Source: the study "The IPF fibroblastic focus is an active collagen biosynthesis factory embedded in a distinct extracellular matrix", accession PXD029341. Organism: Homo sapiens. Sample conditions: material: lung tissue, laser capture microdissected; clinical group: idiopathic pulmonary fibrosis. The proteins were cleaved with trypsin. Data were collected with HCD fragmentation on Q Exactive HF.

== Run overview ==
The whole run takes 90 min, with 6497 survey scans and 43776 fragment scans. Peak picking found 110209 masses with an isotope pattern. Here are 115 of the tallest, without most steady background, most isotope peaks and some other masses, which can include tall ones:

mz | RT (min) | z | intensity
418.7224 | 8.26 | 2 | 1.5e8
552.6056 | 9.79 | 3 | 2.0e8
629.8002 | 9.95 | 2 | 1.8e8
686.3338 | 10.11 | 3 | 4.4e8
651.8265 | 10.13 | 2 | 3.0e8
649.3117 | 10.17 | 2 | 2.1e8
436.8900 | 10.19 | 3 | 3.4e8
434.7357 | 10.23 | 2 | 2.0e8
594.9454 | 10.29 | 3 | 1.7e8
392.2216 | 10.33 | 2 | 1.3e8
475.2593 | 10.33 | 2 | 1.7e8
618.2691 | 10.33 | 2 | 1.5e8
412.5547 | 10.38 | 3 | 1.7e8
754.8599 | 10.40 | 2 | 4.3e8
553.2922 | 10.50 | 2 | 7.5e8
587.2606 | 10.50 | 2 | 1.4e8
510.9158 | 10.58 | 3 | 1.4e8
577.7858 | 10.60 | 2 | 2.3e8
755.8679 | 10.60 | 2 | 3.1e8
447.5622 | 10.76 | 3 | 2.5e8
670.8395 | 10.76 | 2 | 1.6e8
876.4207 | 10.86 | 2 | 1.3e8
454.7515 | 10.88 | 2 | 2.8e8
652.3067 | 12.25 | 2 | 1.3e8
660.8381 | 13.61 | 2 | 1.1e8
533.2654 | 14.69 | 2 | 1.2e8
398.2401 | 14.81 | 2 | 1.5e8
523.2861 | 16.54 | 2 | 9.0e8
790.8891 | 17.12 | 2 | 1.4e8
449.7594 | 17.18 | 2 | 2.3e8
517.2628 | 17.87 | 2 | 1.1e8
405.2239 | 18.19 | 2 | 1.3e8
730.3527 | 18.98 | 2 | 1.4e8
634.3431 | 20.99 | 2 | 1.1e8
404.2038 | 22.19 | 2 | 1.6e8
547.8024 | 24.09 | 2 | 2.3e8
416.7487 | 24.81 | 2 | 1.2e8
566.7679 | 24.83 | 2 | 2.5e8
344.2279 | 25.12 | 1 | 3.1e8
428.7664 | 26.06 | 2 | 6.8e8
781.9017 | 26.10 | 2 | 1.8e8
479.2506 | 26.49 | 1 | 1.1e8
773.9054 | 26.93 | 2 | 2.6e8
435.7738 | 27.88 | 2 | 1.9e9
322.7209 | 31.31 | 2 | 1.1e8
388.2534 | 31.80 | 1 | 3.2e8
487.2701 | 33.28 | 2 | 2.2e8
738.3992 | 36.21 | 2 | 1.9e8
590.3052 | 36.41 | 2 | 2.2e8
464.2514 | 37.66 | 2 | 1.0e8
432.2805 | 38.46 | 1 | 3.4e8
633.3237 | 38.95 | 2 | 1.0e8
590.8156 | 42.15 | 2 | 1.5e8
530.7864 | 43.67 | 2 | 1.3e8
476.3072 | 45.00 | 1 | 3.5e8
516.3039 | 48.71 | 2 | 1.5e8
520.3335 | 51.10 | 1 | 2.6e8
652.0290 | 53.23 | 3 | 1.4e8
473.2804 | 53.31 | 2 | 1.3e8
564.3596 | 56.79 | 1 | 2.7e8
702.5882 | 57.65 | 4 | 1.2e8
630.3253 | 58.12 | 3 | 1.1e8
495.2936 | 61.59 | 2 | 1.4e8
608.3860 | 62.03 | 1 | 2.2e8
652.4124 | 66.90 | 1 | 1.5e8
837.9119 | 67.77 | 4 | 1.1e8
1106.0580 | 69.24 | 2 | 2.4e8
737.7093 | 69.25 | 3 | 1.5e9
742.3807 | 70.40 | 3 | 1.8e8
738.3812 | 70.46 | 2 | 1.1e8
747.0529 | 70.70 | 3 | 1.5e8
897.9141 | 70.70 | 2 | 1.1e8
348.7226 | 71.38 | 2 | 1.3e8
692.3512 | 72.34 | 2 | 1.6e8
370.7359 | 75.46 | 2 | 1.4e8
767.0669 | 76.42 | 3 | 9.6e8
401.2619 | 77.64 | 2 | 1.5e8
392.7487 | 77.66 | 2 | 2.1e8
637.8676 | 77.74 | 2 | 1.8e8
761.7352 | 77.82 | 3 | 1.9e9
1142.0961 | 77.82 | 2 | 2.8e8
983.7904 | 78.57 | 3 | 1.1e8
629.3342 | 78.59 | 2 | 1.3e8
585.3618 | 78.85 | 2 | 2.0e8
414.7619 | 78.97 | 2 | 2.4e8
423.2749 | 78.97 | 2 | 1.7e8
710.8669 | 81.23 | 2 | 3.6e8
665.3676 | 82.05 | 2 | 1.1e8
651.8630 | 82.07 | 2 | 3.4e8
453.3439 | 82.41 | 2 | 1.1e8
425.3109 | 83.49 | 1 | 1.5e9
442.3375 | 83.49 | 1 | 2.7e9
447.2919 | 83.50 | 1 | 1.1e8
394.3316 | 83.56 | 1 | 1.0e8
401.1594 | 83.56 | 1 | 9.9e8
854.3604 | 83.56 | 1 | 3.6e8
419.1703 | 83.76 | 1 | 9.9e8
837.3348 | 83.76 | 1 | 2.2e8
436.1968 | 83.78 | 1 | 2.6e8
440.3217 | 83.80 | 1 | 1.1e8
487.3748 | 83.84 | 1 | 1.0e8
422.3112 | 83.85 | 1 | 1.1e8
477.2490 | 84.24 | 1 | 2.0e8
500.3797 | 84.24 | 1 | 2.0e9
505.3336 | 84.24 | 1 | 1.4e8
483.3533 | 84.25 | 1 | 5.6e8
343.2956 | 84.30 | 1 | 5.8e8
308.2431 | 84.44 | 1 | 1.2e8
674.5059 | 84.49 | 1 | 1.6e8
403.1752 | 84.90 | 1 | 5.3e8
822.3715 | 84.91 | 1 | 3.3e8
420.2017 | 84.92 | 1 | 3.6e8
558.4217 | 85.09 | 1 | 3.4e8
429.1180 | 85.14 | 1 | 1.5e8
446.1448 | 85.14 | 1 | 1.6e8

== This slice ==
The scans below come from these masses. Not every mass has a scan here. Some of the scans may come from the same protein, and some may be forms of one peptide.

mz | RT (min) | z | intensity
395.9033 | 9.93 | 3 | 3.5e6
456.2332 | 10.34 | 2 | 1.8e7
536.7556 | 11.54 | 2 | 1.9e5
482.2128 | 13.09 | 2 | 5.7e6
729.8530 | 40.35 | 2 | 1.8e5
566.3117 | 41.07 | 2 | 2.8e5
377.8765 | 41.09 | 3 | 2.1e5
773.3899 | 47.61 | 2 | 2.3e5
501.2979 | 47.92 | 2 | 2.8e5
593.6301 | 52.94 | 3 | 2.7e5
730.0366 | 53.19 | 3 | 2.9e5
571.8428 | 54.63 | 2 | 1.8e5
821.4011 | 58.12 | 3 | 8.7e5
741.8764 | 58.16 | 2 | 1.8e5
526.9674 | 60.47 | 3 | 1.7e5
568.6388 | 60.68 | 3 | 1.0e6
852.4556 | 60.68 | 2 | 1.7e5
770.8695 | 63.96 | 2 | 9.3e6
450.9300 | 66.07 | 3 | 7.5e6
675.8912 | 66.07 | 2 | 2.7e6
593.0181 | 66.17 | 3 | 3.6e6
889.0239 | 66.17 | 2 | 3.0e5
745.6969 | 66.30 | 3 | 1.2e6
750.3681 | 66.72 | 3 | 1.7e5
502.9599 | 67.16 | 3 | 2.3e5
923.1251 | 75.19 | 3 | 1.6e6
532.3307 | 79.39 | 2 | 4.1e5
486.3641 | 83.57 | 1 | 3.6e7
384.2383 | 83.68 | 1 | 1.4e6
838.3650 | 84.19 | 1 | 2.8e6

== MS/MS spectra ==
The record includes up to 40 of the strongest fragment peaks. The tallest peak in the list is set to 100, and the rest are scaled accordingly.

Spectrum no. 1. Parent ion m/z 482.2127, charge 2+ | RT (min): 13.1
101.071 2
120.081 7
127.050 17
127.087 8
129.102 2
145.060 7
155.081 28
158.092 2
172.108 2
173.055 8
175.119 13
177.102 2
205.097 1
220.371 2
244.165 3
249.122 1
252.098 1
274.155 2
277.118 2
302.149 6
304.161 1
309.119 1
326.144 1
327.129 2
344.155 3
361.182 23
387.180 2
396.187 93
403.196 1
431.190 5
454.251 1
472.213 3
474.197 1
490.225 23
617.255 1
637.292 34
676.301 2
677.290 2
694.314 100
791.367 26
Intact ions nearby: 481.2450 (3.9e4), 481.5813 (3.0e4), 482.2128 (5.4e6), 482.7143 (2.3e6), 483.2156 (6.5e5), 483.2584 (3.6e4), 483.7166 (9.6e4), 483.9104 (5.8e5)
Matched peaks:
y1 +R: 175.119
y2 +E: 304.161
y3 +G: 361.182
y4 +E: 490.225
y5 +F: 637.292
y6 +G: 694.314
y7 +P: 791.367
y7^2+: 396.187
b2 +GD: 173.055
b4 +PG: 327.129
b5 +F: 474.197
y1-NH3: 158.092
y3-NH3: 344.155
y4-H2O: 472.213
y6-H2O: 676.301
y6-NH3: 677.290
y7-H2O^2+: 387.180
b3-H2O: 252.098
b4-H2O: 309.119
a2: 145.060
internal-PG-CO: 127.087
internal-PG: 155.081
internal-GF-CO: 177.102
internal-GF: 205.097
internal-FE-CO: 249.122
internal-FE: 277.118
internal-PGF: 302.149
internal-PGFE: 431.190
internal-PGFEGE: 617.255
imm F: 120.081
Ranked matches:
* GDPGFEGER (prob. 99%)
Protein: Collagen alpha-1(VI) chain (COL6A1, P12109)

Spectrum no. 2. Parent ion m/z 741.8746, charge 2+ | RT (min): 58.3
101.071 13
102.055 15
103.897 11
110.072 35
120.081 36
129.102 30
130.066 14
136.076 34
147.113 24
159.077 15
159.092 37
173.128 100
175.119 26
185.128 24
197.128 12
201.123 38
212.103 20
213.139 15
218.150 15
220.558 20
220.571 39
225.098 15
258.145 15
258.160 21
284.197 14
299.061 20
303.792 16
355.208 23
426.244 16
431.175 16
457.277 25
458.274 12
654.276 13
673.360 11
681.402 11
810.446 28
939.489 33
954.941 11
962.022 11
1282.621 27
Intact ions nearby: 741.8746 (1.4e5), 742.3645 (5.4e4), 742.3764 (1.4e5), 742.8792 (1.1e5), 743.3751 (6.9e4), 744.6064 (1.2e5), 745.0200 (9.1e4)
Matched peaks:
y1 +K: 147.113
y2 +A: 218.150
y3 +H: 355.208
y4 +A: 426.244
y6 +K(+27.99)V: 681.402
y7 +E: 810.446
y8 +E: 939.489
y11 +DDL: 1282.621
b2 +SI: 201.123
b4 +DD: 431.175
y1-H2O: 129.102
a2: 173.128
imm E: 102.055
imm H: 110.072
Ranked matches:
* SIDDLEEK(+27.99)VAHAK (prob. 90%)
Protein: Isoform 3 of Tropomyosin alpha-1 chain (TPM1, P09493-3) (or a close relative)

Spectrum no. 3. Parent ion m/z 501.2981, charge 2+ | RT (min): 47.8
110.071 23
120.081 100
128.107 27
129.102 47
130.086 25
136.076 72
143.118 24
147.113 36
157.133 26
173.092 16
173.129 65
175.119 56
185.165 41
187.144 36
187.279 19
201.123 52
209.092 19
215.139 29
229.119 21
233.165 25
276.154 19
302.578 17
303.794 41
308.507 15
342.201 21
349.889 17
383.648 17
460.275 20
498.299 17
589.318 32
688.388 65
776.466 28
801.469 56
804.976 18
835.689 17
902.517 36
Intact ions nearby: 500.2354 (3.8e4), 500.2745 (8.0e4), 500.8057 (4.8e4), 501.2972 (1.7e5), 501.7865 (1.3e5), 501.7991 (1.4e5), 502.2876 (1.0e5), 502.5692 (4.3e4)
Matched peaks:
y1 +K: 147.113
y2 +E: 276.154
y4 +AI: 460.275
y5 +E: 589.318
y6 +V: 688.388
y7 +L: 801.469
y8 +T: 902.517
b2 +VT: 201.123
y1-H2O: 129.102
y1-NH3: 130.086
a2: 173.129
internal-LVE: 342.201
Ranked matches:
* VTLVEAIEK (prob. 99%)
Protein: Microtubule-actin cross-linking factor 1, isoforms 1/2/3/4/5 (MACF1, Q9UPN3)

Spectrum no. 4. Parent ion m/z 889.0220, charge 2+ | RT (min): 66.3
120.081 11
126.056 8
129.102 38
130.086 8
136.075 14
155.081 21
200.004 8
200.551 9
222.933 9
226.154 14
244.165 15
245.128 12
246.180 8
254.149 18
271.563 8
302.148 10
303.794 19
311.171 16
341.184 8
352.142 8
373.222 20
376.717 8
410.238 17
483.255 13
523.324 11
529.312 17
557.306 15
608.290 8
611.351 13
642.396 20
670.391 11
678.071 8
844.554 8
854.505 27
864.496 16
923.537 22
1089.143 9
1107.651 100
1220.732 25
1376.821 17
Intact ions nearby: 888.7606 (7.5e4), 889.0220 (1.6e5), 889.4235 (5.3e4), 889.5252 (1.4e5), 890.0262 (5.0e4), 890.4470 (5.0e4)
Matched peaks:
y2 +PK: 244.165
y9: 854.505
y12 +PGV: 1107.651
y13 +L: 1220.732
y15 +GV: 1376.821
b2 +FP: 245.128
b3 +G: 302.148
b6 +VGV: 557.306
b7 +L: 670.391
b10 +PGV: 923.537
y1-H2O: 129.102
y1-NH3: 130.086
y2-H2O: 226.154
a6: 529.312
a7: 642.396
internal-PG: 155.081
internal-PGV: 254.149
internal-PGVG: 311.171
internal-PGVGV: 410.238
internal-PTGAGV: 483.255
internal-PGVGVL: 523.324
imm F: 120.081
Ranked matches:
* FPGVGVLPGVPTGAGVKPK (prob. 90%)
Protein: Elastin (ELN, P15502)

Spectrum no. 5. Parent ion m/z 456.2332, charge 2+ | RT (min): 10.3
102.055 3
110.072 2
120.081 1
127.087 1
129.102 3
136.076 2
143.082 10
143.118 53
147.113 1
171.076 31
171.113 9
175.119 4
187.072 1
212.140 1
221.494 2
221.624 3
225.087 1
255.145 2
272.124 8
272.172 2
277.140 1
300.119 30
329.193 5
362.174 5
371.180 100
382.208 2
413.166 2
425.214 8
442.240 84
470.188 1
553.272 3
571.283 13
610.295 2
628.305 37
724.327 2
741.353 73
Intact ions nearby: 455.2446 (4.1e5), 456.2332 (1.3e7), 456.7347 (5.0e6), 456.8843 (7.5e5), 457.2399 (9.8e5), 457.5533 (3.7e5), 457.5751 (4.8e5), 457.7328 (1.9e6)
Matched peaks:
y1 +R: 175.119
y2 +P: 272.172
y3 +G: 329.193
y4 +P(+15.99): 442.240
y4^2+: 221.624
y5 +E: 571.283
y6 +G: 628.305
y7 +P(+15.99): 741.353
y7^2+: 371.180
b2 +GL: 171.113
y2-NH3: 255.145
y4-NH3: 425.214
y5-H2O: 553.272
y5-H2O^2+: 277.140
y6-H2O: 610.295
y7-NH3: 724.327
y7-H2O^2+: 362.174
a2: 143.118
internal-P(+15.99)G-CO: 143.082
internal-P(+15.99)G: 171.076
internal-GE: 187.072
internal-P(+15.99)GE: 300.119
internal-P(+15.99)GEP(+15.99): 413.166
internal-P(+15.99)GEP(+15.99)G: 470.188
imm E: 102.055
Ranked matches:
* GLP(+15.99)GEP(+15.99)GPR (prob. 90%)
Protein: Collagen alpha-1(V) chain (COL5A1, P20908)

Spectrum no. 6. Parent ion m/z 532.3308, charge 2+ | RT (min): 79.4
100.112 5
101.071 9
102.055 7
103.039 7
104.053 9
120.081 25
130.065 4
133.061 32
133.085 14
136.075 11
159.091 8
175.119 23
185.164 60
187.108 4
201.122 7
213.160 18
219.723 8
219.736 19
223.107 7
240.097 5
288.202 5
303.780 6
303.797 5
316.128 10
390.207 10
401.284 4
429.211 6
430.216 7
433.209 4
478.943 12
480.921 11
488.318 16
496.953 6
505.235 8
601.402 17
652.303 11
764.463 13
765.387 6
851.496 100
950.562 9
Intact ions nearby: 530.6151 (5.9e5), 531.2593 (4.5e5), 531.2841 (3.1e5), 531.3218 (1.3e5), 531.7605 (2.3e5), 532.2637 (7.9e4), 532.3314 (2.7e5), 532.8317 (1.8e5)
Matched peaks:
y1 +R: 175.119
y2 +L: 288.202
y3 +L: 401.284
y4 +S: 488.318
y5 +L: 601.402
y6 +Y: 764.463
y7 +S: 851.496
y8 +V: 950.562
b2 +LV: 213.160
a2: 185.164
internal-VS: 187.108
internal-LS: 201.122
imm Y: 136.075
Ranked matches:
* LVSYLSLLR (prob. 99%)
Protein: Microtubule-actin cross-linking factor 1, isoforms 1/2/3/4/5 (MACF1, Q9UPN3)

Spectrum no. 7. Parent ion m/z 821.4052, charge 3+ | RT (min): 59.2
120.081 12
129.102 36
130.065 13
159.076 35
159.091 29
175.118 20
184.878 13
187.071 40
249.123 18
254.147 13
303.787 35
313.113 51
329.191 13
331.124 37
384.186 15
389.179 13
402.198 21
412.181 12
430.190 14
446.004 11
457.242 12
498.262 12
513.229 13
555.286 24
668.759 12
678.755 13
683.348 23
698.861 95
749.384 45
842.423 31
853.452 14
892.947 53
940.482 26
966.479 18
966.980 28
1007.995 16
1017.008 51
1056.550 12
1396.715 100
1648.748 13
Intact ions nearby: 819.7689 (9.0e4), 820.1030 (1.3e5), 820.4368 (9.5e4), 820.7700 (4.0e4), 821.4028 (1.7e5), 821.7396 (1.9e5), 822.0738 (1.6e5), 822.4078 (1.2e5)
Matched peaks:
y1 +R: 175.118
y4 +PPE: 498.262
y5 +G: 555.286
y6 +Q: 683.348
y8 +AV: 853.452
y9 +S: 940.482
y14: 1396.715
y14^2+: 698.861
y15^2+ +T: 749.384
y16^2+ +W: 842.423
y17^2+ +T: 892.947
y18^2+ +F: 966.479
y19^2+ +T: 1017.008
b2 +DA: 187.071
b4 +SG: 331.124
b5 +V: 430.190
y3-NH3: 384.186
y19-H2O^2+: 1007.995
b4-H2O: 313.113
b5-H2O: 412.181
b6-H2O: 513.229
a2: 159.076
a5: 402.198
internal-TF: 249.123
internal-TWT: 389.179
internal-PSSGK: 457.242
imm F: 120.081
imm W: 159.091
y18^2+ iso1: 966.980
Ranked matches:
* DASGVTFTWTPSSGKSAVQGPPER (prob. 99%)
Protein: Immunoglobulin heavy constant alpha 1 (IGHA1, P01876)

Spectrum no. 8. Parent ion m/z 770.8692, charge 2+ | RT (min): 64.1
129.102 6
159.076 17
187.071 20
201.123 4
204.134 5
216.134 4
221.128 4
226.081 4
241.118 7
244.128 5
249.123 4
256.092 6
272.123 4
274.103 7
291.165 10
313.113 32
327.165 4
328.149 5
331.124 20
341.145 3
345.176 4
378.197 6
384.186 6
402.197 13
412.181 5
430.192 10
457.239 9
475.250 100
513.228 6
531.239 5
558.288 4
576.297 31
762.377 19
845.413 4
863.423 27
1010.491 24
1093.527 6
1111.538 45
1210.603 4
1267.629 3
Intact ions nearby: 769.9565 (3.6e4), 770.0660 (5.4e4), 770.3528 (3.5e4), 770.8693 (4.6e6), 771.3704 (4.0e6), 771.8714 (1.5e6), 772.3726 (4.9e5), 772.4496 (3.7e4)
Against scan 7, this peptide measures about 921.47 Da lighter. Shared peaks include that scan's b2, b4 and b5. Moved by the same mass: scan 7's y14 to 475.250 (y5 here).
Matched peaks:
y2 +GK: 204.134
y3 +S: 291.165
y4 +S: 378.197
y5 +P: 475.250
y6 +T: 576.297
y7 +W: 762.377
y8 +T: 863.423
y9 +F: 1010.491
y10 +T: 1111.538
y11 +V: 1210.603
y12 +G: 1267.629
b2 +DA: 187.071
b3 +S: 274.103
b4 +G: 331.124
b5 +V: 430.192
b6 +T: 531.239
y1-H2O: 129.102
y5-H2O: 457.239
y6-H2O: 558.288
y8-H2O: 845.413
y10-H2O: 1093.527
b3-H2O: 256.092
b4-H2O: 313.113
b5-H2O: 412.181
b6-H2O: 513.228
a2: 159.076
a5: 402.197
internal-VT: 201.123
internal-TF-CO: 221.128
internal-SGV: 244.128
internal-TF: 249.123
internal-PSS: 272.123
internal-SGVT: 345.176
Ranked matches:
* DASGVTFTWTPSSGK (prob. 99%)
Protein: Immunoglobulin heavy constant alpha 1 (IGHA1, P01876)

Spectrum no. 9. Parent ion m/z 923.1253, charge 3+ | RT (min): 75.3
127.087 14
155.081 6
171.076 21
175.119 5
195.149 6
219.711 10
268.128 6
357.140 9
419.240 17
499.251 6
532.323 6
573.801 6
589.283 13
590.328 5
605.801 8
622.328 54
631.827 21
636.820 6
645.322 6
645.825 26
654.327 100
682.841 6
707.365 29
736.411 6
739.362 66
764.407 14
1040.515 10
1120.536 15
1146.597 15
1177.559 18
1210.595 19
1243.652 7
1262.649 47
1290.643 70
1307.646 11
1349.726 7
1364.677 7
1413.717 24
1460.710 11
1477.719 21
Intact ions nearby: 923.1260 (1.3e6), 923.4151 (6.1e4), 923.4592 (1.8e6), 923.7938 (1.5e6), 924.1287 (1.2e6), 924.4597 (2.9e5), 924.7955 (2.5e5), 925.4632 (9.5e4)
Matched peaks: none made
Ranked matches: no confident match

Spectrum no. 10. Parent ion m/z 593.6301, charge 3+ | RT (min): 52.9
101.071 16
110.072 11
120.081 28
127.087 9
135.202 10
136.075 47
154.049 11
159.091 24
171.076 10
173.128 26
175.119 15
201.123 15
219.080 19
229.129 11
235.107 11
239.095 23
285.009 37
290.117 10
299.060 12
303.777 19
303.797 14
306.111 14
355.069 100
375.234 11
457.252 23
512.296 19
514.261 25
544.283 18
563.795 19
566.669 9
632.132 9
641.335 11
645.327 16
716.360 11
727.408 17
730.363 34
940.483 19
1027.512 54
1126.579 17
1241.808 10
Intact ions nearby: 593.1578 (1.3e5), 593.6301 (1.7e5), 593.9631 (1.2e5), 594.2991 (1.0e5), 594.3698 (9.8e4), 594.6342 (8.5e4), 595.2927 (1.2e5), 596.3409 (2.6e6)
Matched peaks:
y1 +R: 175.119
y3 +VT: 375.234
y4 +H: 512.296
y5 +E: 641.335
y8 +GEL: 940.483
y9 +S: 1027.512
y9^2+: 514.261
y10 +V: 1126.579
y10^2+: 563.795
y11^2+ +Y: 645.327
y13^2+ +AA: 716.360
b2 +IS: 201.123
a2: 173.128
internal-M(+15.99)AA: 290.117
internal-SM(+15.99)A: 306.111
imm H: 110.072
imm Y: 136.075
Ranked matches:
* ISM(+15.99)AAYVSGELEHVTR (prob. 99%)
Protein: ATP-dependent 6-phosphofructokinase, liver type (PFKL, P17858)

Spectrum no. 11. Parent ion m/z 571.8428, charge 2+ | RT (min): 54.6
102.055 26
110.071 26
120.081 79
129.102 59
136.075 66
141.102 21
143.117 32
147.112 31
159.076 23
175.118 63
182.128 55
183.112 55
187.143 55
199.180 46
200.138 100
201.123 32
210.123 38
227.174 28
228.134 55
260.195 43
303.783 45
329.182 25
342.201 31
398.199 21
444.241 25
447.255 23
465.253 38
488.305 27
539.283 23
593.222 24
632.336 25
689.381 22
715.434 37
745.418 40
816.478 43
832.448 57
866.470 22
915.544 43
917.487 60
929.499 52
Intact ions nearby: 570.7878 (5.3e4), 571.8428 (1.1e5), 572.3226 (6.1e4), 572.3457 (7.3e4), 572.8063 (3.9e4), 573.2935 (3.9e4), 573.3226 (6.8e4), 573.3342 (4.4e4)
Matched peaks:
y1 +K: 147.112
y2 +L: 260.195
y4 +ID: 488.305
y7 +GGI: 715.434
y8 +T: 816.478
y9 +V: 915.544
b2 +QV: 228.134
y1-H2O: 129.102
b2-H2O: 210.123
a2: 200.138
internal-TGGI: 329.182
internal-IID: 342.201
Ranked matches:
* QVVTGGIIDLK (prob. 99%)
Protein: Microtubule-actin cross-linking factor 1, isoforms 1/2/3/4/5 (MACF1, Q9UPN3)

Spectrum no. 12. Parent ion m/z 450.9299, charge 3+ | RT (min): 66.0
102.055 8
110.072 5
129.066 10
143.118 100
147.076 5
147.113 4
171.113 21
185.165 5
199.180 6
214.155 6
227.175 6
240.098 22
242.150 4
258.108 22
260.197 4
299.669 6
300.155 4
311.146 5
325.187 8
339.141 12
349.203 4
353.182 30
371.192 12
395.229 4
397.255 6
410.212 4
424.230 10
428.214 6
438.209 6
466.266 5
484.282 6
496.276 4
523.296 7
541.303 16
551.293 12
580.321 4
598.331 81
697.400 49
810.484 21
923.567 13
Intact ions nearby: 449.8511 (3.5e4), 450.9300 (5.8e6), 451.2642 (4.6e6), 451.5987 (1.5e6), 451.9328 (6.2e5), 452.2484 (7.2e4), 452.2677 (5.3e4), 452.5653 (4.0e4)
Matched peaks:
y1 +K: 147.113
y2 +L: 260.197
y3 +H: 397.255
y4 +S: 484.282
y6 +GG: 598.331
y6^2+: 299.669
y7 +V: 697.400
y7^2+: 349.203
y9 +LL: 923.567
b2 +GL: 171.113
b3 +E: 300.155
b4 +Q: 428.214
b5 +L: 541.303
y6-H2O: 580.321
a2: 143.118
internal-LL-CO: 199.180
internal-QL-CO: 214.155
internal-LL: 227.175
internal-EQ-H2O: 240.098
internal-QL: 242.150
internal-EQ: 258.108
internal-GGSH: 339.141
internal-LEQ-H2O: 353.182
internal-LEQ: 371.192
imm E: 102.055
imm H: 110.072
Ranked matches:
* GLEQLLVGGSHLK (prob. 99%)
Protein: Collagen alpha-1(VI) chain (COL6A1, P12109)

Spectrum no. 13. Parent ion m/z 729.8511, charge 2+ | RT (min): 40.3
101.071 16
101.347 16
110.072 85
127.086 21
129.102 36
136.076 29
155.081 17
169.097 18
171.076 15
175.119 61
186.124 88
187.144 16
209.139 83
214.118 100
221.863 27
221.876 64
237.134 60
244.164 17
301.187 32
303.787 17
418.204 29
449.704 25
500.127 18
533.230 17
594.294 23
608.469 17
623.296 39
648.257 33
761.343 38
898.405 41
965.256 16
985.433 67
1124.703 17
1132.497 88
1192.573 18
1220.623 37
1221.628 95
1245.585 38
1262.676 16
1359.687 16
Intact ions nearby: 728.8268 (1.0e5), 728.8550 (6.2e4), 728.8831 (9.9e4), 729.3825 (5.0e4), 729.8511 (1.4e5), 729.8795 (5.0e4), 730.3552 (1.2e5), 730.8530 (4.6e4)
Matched peaks:
y1 +R: 175.119
y3 +NE: 418.204
y4 +D: 533.230
y5 +D: 648.257
y6 +L: 761.343
y7 +H: 898.405
y7^2+: 449.704
y8 +S: 985.433
y9 +F: 1132.497
y10 +L: 1245.585
y10^2+: 623.296
b2 +NV: 214.118
a2: 186.124
imm H: 110.072
Ranked matches:
* NVLFSHLDDNER (prob. 99%)
Protein: cAMP-dependent protein kinase type I-alpha regulatory subunit (PRKAR1A, P10644)

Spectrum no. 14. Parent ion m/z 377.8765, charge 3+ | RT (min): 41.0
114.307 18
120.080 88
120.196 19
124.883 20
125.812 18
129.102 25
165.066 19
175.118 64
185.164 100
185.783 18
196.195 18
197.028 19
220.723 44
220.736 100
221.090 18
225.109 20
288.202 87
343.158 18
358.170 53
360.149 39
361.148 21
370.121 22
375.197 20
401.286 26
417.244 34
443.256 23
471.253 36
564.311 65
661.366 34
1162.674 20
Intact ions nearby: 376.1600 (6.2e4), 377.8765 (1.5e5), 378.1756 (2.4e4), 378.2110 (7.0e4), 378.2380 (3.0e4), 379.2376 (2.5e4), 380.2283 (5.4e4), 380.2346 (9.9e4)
Matched peaks:
y1 +R: 175.118
y2 +L: 288.202
y3 +E: 417.244
y4 +F: 564.311
y5 +P: 661.366
b3 +KND: 358.170
b4 +I: 471.253
a4: 443.256
internal-NDI: 343.158
imm F: 120.080
Ranked matches:
* KNDIPFELR (prob. 99%)
Protein: Glutathione S-transferase theta-1 (GSTT1, P30711)

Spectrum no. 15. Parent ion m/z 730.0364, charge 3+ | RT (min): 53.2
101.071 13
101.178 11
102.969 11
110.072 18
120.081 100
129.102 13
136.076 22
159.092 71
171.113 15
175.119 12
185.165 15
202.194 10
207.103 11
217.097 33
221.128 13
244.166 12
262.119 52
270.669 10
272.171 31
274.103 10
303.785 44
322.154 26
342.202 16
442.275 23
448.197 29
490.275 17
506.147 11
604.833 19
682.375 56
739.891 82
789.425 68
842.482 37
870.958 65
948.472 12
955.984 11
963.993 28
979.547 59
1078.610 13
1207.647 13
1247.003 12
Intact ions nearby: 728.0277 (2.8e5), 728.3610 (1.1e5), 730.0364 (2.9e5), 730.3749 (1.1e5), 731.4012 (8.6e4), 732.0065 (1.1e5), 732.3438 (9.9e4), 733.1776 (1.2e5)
Matched peaks:
y1 +R: 175.119
y2 +P: 272.171
y7: 842.482
y8 +H: 979.547
y8^2+: 490.275
y9 +V: 1078.610
y10 +E: 1207.647
y12^2+ +GV: 682.375
y13^2+ +D: 739.891
y14^2+ +V: 789.425
y15^2+ +Y: 870.958
y16^2+ +W: 963.993
b2 +FN: 262.119
b3 +W: 448.197
imm H: 110.072
imm F: 120.081
imm Y: 136.076
imm W: 159.092
Ranked matches:
* FNWYVDGVEVHNAK(+27.99)TKPR (prob. 50%)
* FNWYVDGVEVHNAKTK(+27.99)PR (prob. 35%)
Protein: Immunoglobulin gamma-1 heavy chain (P0DOX5) (or a close relative), if the peptide is right

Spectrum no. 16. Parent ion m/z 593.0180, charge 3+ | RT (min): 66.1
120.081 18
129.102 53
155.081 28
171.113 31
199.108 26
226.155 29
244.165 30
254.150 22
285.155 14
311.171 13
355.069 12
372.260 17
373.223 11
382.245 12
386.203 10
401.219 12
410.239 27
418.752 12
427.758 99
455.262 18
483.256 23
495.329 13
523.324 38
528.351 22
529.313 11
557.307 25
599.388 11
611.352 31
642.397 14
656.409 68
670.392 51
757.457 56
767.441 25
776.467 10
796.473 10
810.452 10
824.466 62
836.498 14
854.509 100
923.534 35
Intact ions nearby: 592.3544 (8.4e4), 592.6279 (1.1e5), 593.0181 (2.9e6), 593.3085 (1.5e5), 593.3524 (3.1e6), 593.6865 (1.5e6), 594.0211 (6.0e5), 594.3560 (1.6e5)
Same neutral mass as scan 4, at another charge and at about the same time. Shared peaks include scan 4's b6, b7, b10, y2 and y9.
Matched peaks:
y2 +PK: 244.165
y3 +K: 372.260
y5 +GV: 528.351
y6 +A: 599.388
y7 +G: 656.409
y8 +T: 757.457
y9 +P: 854.509
y9^2+: 427.758
b4: 401.219
b6 +GV: 557.307
b7 +L: 670.392
b8 +P: 767.441
b9 +G: 824.466
b10 +V: 923.534
y1-H2O: 129.102
y2-H2O: 226.155
y9-H2O: 836.498
y9-H2O^2+: 418.752
a4: 373.223
a6: 529.313
a7: 642.397
a9: 796.473
internal-PG: 155.081
internal-PT-CO: 171.113
internal-PT: 199.108
internal-PGV: 254.150
internal-GAGV: 285.155
internal-PGVG: 311.171
internal-GVKP: 382.245
internal-PGVGV: 410.239
internal-PTGAGV: 483.256
internal-PGVGVL: 523.324
imm F: 120.081
Ranked matches:
* FPGVGVLPGVPTGAGVKPK (prob. 98%)
Protein: Elastin (ELN, P15502)

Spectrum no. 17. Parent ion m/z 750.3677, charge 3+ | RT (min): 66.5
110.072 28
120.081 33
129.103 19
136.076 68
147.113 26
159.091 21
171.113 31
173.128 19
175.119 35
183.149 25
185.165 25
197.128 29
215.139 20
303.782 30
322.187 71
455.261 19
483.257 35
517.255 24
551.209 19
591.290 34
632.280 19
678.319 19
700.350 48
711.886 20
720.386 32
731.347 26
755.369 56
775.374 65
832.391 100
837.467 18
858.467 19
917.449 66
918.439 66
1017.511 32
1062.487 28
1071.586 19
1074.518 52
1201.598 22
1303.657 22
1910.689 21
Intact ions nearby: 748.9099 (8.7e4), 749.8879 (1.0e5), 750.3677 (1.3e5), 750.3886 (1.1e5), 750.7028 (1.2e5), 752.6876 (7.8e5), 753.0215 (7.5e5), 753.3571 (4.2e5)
Matched peaks:
y1 +R: 175.119
y2 +F: 322.187
y5 +PGD: 591.290
y6 +S: 678.319
y7 +P: 775.374
y8 +G: 832.391
y10 +TE: 1062.487
b6: 755.369
b7 +Y: 918.439
b8 +V: 1017.511
b9 +G: 1074.518
b12-H2O^2+: 700.350
internal-GL: 171.113
internal-LT-H2O: 197.128
internal-LT: 215.139
imm F: 120.081
imm Y: 136.076
Ranked matches:
* K(+14.02)YNTYAYVGLTEGPSPGDFR (prob. 40%)
Protein: Pulmonary surfactant-associated protein A1 (SFTPA1, Q8IWL2) (or a close relative), if the peptide is right

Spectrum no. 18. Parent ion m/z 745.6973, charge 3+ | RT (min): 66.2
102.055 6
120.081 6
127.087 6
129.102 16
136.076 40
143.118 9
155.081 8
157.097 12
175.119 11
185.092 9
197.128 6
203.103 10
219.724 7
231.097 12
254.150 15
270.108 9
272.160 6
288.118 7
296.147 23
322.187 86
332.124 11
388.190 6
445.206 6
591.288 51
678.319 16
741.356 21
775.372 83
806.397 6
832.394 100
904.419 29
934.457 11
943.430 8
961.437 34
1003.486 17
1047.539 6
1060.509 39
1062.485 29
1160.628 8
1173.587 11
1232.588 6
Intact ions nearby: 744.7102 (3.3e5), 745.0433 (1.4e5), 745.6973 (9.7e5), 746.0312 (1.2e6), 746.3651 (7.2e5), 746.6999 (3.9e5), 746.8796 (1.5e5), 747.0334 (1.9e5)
Matched peaks:
y1 +R: 175.119
y2 +F: 322.187
y5 +PGD: 591.288
y5^2+: 296.147
y6 +S: 678.319
y7 +P: 775.372
y7^2+: 388.190
y8 +G: 832.394
y9 +E: 961.437
y10 +T: 1062.485
y12 +GL: 1232.588
b6: 741.356
b7 +Y: 904.419
b8 +V: 1003.486
b9 +G: 1060.509
b10 +L: 1173.587
y9-H2O: 943.430
internal-GP-CO: 127.087
internal-VG-CO: 129.102
internal-GP: 155.081
internal-VG: 157.097
internal-PS: 185.092
internal-TE-CO: 203.103
internal-TE: 231.097
internal-GLT-H2O: 254.150
internal-PGD: 270.108
internal-GLT: 272.160
internal-TEG: 288.118
imm E: 102.055
imm F: 120.081
imm Y: 136.076
Ranked matches:
* KYNTYAYVGLTEGPSPGDFR (prob. 99%)
Protein: Pulmonary surfactant-associated protein A1 (SFTPA1, Q8IWL2) (or a close relative)

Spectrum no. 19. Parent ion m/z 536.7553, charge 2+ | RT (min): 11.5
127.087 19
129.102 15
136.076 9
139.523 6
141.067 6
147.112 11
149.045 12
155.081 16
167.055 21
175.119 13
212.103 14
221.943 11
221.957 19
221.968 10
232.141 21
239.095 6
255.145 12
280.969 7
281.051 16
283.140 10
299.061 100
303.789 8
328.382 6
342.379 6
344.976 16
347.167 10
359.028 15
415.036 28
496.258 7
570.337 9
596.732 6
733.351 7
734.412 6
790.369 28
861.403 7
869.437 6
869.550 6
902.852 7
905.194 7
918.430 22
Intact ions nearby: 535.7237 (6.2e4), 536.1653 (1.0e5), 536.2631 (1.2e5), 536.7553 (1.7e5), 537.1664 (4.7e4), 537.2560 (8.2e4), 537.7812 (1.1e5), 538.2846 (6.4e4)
Matched peaks:
y1 +R: 175.119
y2 +G: 232.141
y3 +D: 347.167
y7: 733.351
y8 +G: 790.369
y9 +A: 861.403
y10 +G: 918.430
b2 +GP: 155.081
b3 +G: 212.103
b4 +A: 283.140
a2: 127.087
a4: 255.145
Ranked matches:
* GPGAGSALDDGR (prob. 99%)
Protein: AP-2 complex subunit alpha-1 (AP2A1, O95782)

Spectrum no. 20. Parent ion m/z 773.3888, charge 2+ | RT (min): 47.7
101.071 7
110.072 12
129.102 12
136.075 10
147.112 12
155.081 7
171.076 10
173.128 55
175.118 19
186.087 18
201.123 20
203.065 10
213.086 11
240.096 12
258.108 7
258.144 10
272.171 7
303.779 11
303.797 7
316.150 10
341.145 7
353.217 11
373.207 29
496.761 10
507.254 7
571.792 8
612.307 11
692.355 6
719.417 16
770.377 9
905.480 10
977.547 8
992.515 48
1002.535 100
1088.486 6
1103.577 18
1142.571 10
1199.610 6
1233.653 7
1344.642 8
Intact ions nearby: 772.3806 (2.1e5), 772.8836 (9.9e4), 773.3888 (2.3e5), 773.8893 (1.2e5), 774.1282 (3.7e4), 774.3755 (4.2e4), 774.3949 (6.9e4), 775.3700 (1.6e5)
Matched peaks:
y1 +R: 175.118
y6: 719.417
y8 +GE: 905.480
y9 +P: 1002.535
y10 +T: 1103.577
b2 +GQ: 186.087
internal-PGEG: 341.145
imm Q: 101.071
Ranked matches:
* GQEQTPGEGFIQVR (prob. 90%)
Protein: Gap junction alpha-5 protein (GJA5, P36382)

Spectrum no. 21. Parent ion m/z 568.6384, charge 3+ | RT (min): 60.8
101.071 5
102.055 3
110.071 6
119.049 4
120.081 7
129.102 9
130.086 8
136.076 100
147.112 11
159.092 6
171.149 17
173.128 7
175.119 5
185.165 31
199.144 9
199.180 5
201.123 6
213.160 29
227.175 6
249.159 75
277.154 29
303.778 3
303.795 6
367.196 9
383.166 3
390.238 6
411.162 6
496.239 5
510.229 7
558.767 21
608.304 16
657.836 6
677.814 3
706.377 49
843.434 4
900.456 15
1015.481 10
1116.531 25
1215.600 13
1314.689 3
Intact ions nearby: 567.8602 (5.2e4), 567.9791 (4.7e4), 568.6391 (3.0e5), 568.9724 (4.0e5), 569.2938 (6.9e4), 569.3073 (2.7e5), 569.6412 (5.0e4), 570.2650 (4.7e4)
Matched peaks:
y1 +K: 147.112
y3 +GY: 367.196
y4 +E: 496.239
y6 +PL: 706.377
y7 +H: 843.434
y8 +G: 900.456
y9 +D: 1015.481
y10 +T: 1116.531
y10^2+: 558.767
y11 +V: 1215.600
y11^2+: 608.304
y12^2+ +V: 657.836
b2 +YL: 277.154
b3 +I: 390.238
y1-H2O: 129.102
y1-NH3: 130.086
a2: 249.159
internal-VV-CO: 171.149
internal-VT-CO: 173.128
internal-IV-CO: 185.165
internal-VV: 199.144
internal-LI-CO: 199.180
internal-VT: 201.123
internal-IV: 213.160
internal-LI: 227.175
internal-TDGH: 411.162
imm E: 102.055
imm H: 110.071
imm Y: 136.076
Ranked matches:
* YLIVVTDGHPLEGYK (prob. 99%)
Protein: Collagen alpha-1(VI) chain (COL6A1, P12109)

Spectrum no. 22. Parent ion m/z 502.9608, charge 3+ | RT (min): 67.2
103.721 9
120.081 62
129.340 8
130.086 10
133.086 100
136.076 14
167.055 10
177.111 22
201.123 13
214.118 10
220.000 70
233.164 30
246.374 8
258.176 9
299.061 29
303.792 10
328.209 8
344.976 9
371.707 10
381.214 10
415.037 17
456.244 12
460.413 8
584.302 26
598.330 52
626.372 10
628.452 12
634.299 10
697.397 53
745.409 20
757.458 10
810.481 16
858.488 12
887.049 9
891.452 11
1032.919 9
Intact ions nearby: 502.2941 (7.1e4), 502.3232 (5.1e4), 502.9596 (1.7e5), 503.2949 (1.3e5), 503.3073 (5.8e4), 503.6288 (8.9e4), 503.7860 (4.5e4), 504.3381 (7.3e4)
Matched peaks:
y6: 598.330
b2 +K(+27.99)G: 214.118
b4 +LE: 456.244
b5 +Q: 584.302
y1-NH3: 130.086
Ranked matches:
* K(+27.99)GLEQLLVGGSHLK (prob. 30%)
* (+27.99)-KGLEQLLVGGSHLK (prob. 10%)
Protein: Collagen alpha-1(VI) chain (COL6A1, P12109), if the peptide is right

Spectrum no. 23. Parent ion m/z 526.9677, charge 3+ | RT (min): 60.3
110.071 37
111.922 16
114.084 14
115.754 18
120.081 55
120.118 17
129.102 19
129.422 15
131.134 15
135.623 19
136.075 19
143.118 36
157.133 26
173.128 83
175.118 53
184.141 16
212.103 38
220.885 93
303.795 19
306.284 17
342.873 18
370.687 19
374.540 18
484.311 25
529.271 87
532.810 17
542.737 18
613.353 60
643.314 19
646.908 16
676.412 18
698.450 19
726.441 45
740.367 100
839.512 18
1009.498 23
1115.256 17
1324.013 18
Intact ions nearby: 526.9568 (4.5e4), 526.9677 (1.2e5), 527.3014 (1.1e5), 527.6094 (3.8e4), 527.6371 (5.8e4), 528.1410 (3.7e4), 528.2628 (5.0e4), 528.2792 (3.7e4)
Matched peaks: none made
Ranked matches: none found

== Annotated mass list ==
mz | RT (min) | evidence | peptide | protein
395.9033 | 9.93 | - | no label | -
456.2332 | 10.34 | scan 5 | GLP(+15.99)GEP(+15.99)GPR | COL5A1
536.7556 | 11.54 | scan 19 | GPGAGSALDDGR | AP2A1
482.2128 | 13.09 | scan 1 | GDPGFEGER | COL6A1
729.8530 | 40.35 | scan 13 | NVLFSHLDDNER | PRKAR1A
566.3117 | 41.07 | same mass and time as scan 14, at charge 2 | KNDIPFELR | GSTT1
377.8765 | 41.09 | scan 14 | KNDIPFELR | GSTT1
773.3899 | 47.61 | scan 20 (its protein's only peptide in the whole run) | GQEQTPGEGFIQVR | GJA5 (rests on one peptide)
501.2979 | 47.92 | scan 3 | VTLVEAIEK | MACF1
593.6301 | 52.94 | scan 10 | ISM(+15.99)AAYVSGELEHVTR | PFKL
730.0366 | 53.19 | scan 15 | FNWYVDGVEVHNAK(+27.99)TKPR (only a guess) | Immunoglobulin gamma-1 heavy chain (P0DOX5) (or a close relative), if the peptide is right
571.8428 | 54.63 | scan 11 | QVVTGGIIDLK | MACF1
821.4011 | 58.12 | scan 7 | DASGVTFTWTPSSGKSAVQGPPER | IGHA1
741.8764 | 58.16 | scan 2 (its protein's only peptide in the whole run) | SIDDLEEK(+27.99)VAHAK | TPM1 (or a close relative) (rests on one peptide)
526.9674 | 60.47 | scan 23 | no label | -
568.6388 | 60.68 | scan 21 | YLIVVTDGHPLEGYK | COL6A1
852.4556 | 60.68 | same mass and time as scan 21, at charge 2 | YLIVVTDGHPLEGYK | COL6A1
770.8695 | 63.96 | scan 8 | DASGVTFTWTPSSGK | IGHA1
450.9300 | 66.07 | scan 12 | GLEQLLVGGSHLK | COL6A1
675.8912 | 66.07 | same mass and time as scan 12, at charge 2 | GLEQLLVGGSHLK | COL6A1
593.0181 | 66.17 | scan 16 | FPGVGVLPGVPTGAGVKPK | ELN
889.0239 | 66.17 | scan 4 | FPGVGVLPGVPTGAGVKPK | ELN
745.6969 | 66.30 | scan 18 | KYNTYAYVGLTEGPSPGDFR | SFTPA1 (or a close relative)
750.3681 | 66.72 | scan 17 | K(+14.02)YNTYAYVGLTEGPSPGDFR (only a guess) | SFTPA1 (or a close relative), if the peptide is right
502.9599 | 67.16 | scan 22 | K(+27.99)GLEQLLVGGSHLK (only a guess) | COL6A1, if the peptide is right
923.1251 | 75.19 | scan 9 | no label | -
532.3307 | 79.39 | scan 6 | LVSYLSLLR | MACF1
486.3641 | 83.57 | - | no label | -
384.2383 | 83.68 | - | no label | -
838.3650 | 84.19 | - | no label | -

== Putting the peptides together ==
- Scans 1, 12 and 21: 3 peptides of Collagen alpha-1(VI) chain (COL6A1, P12109). These scans cover residues 136-148, 152-166 and 263-271 of its 1028 residues. Scan 22 may belong here too.
- Scans 3, 6 and 11: 3 peptides of Microtubule-actin cross-linking factor 1, isoforms 1/2/3/4/5 (MACF1, Q9UPN3). These scans cover residues 2410-2420, 2745-2753 and 3375-3383 of its 7388 residues.
- Scans 7 and 8: 2 peptides of Immunoglobulin heavy constant alpha 1 (IGHA1, P01876). These scans cover residues 154-177 of its 398 residues.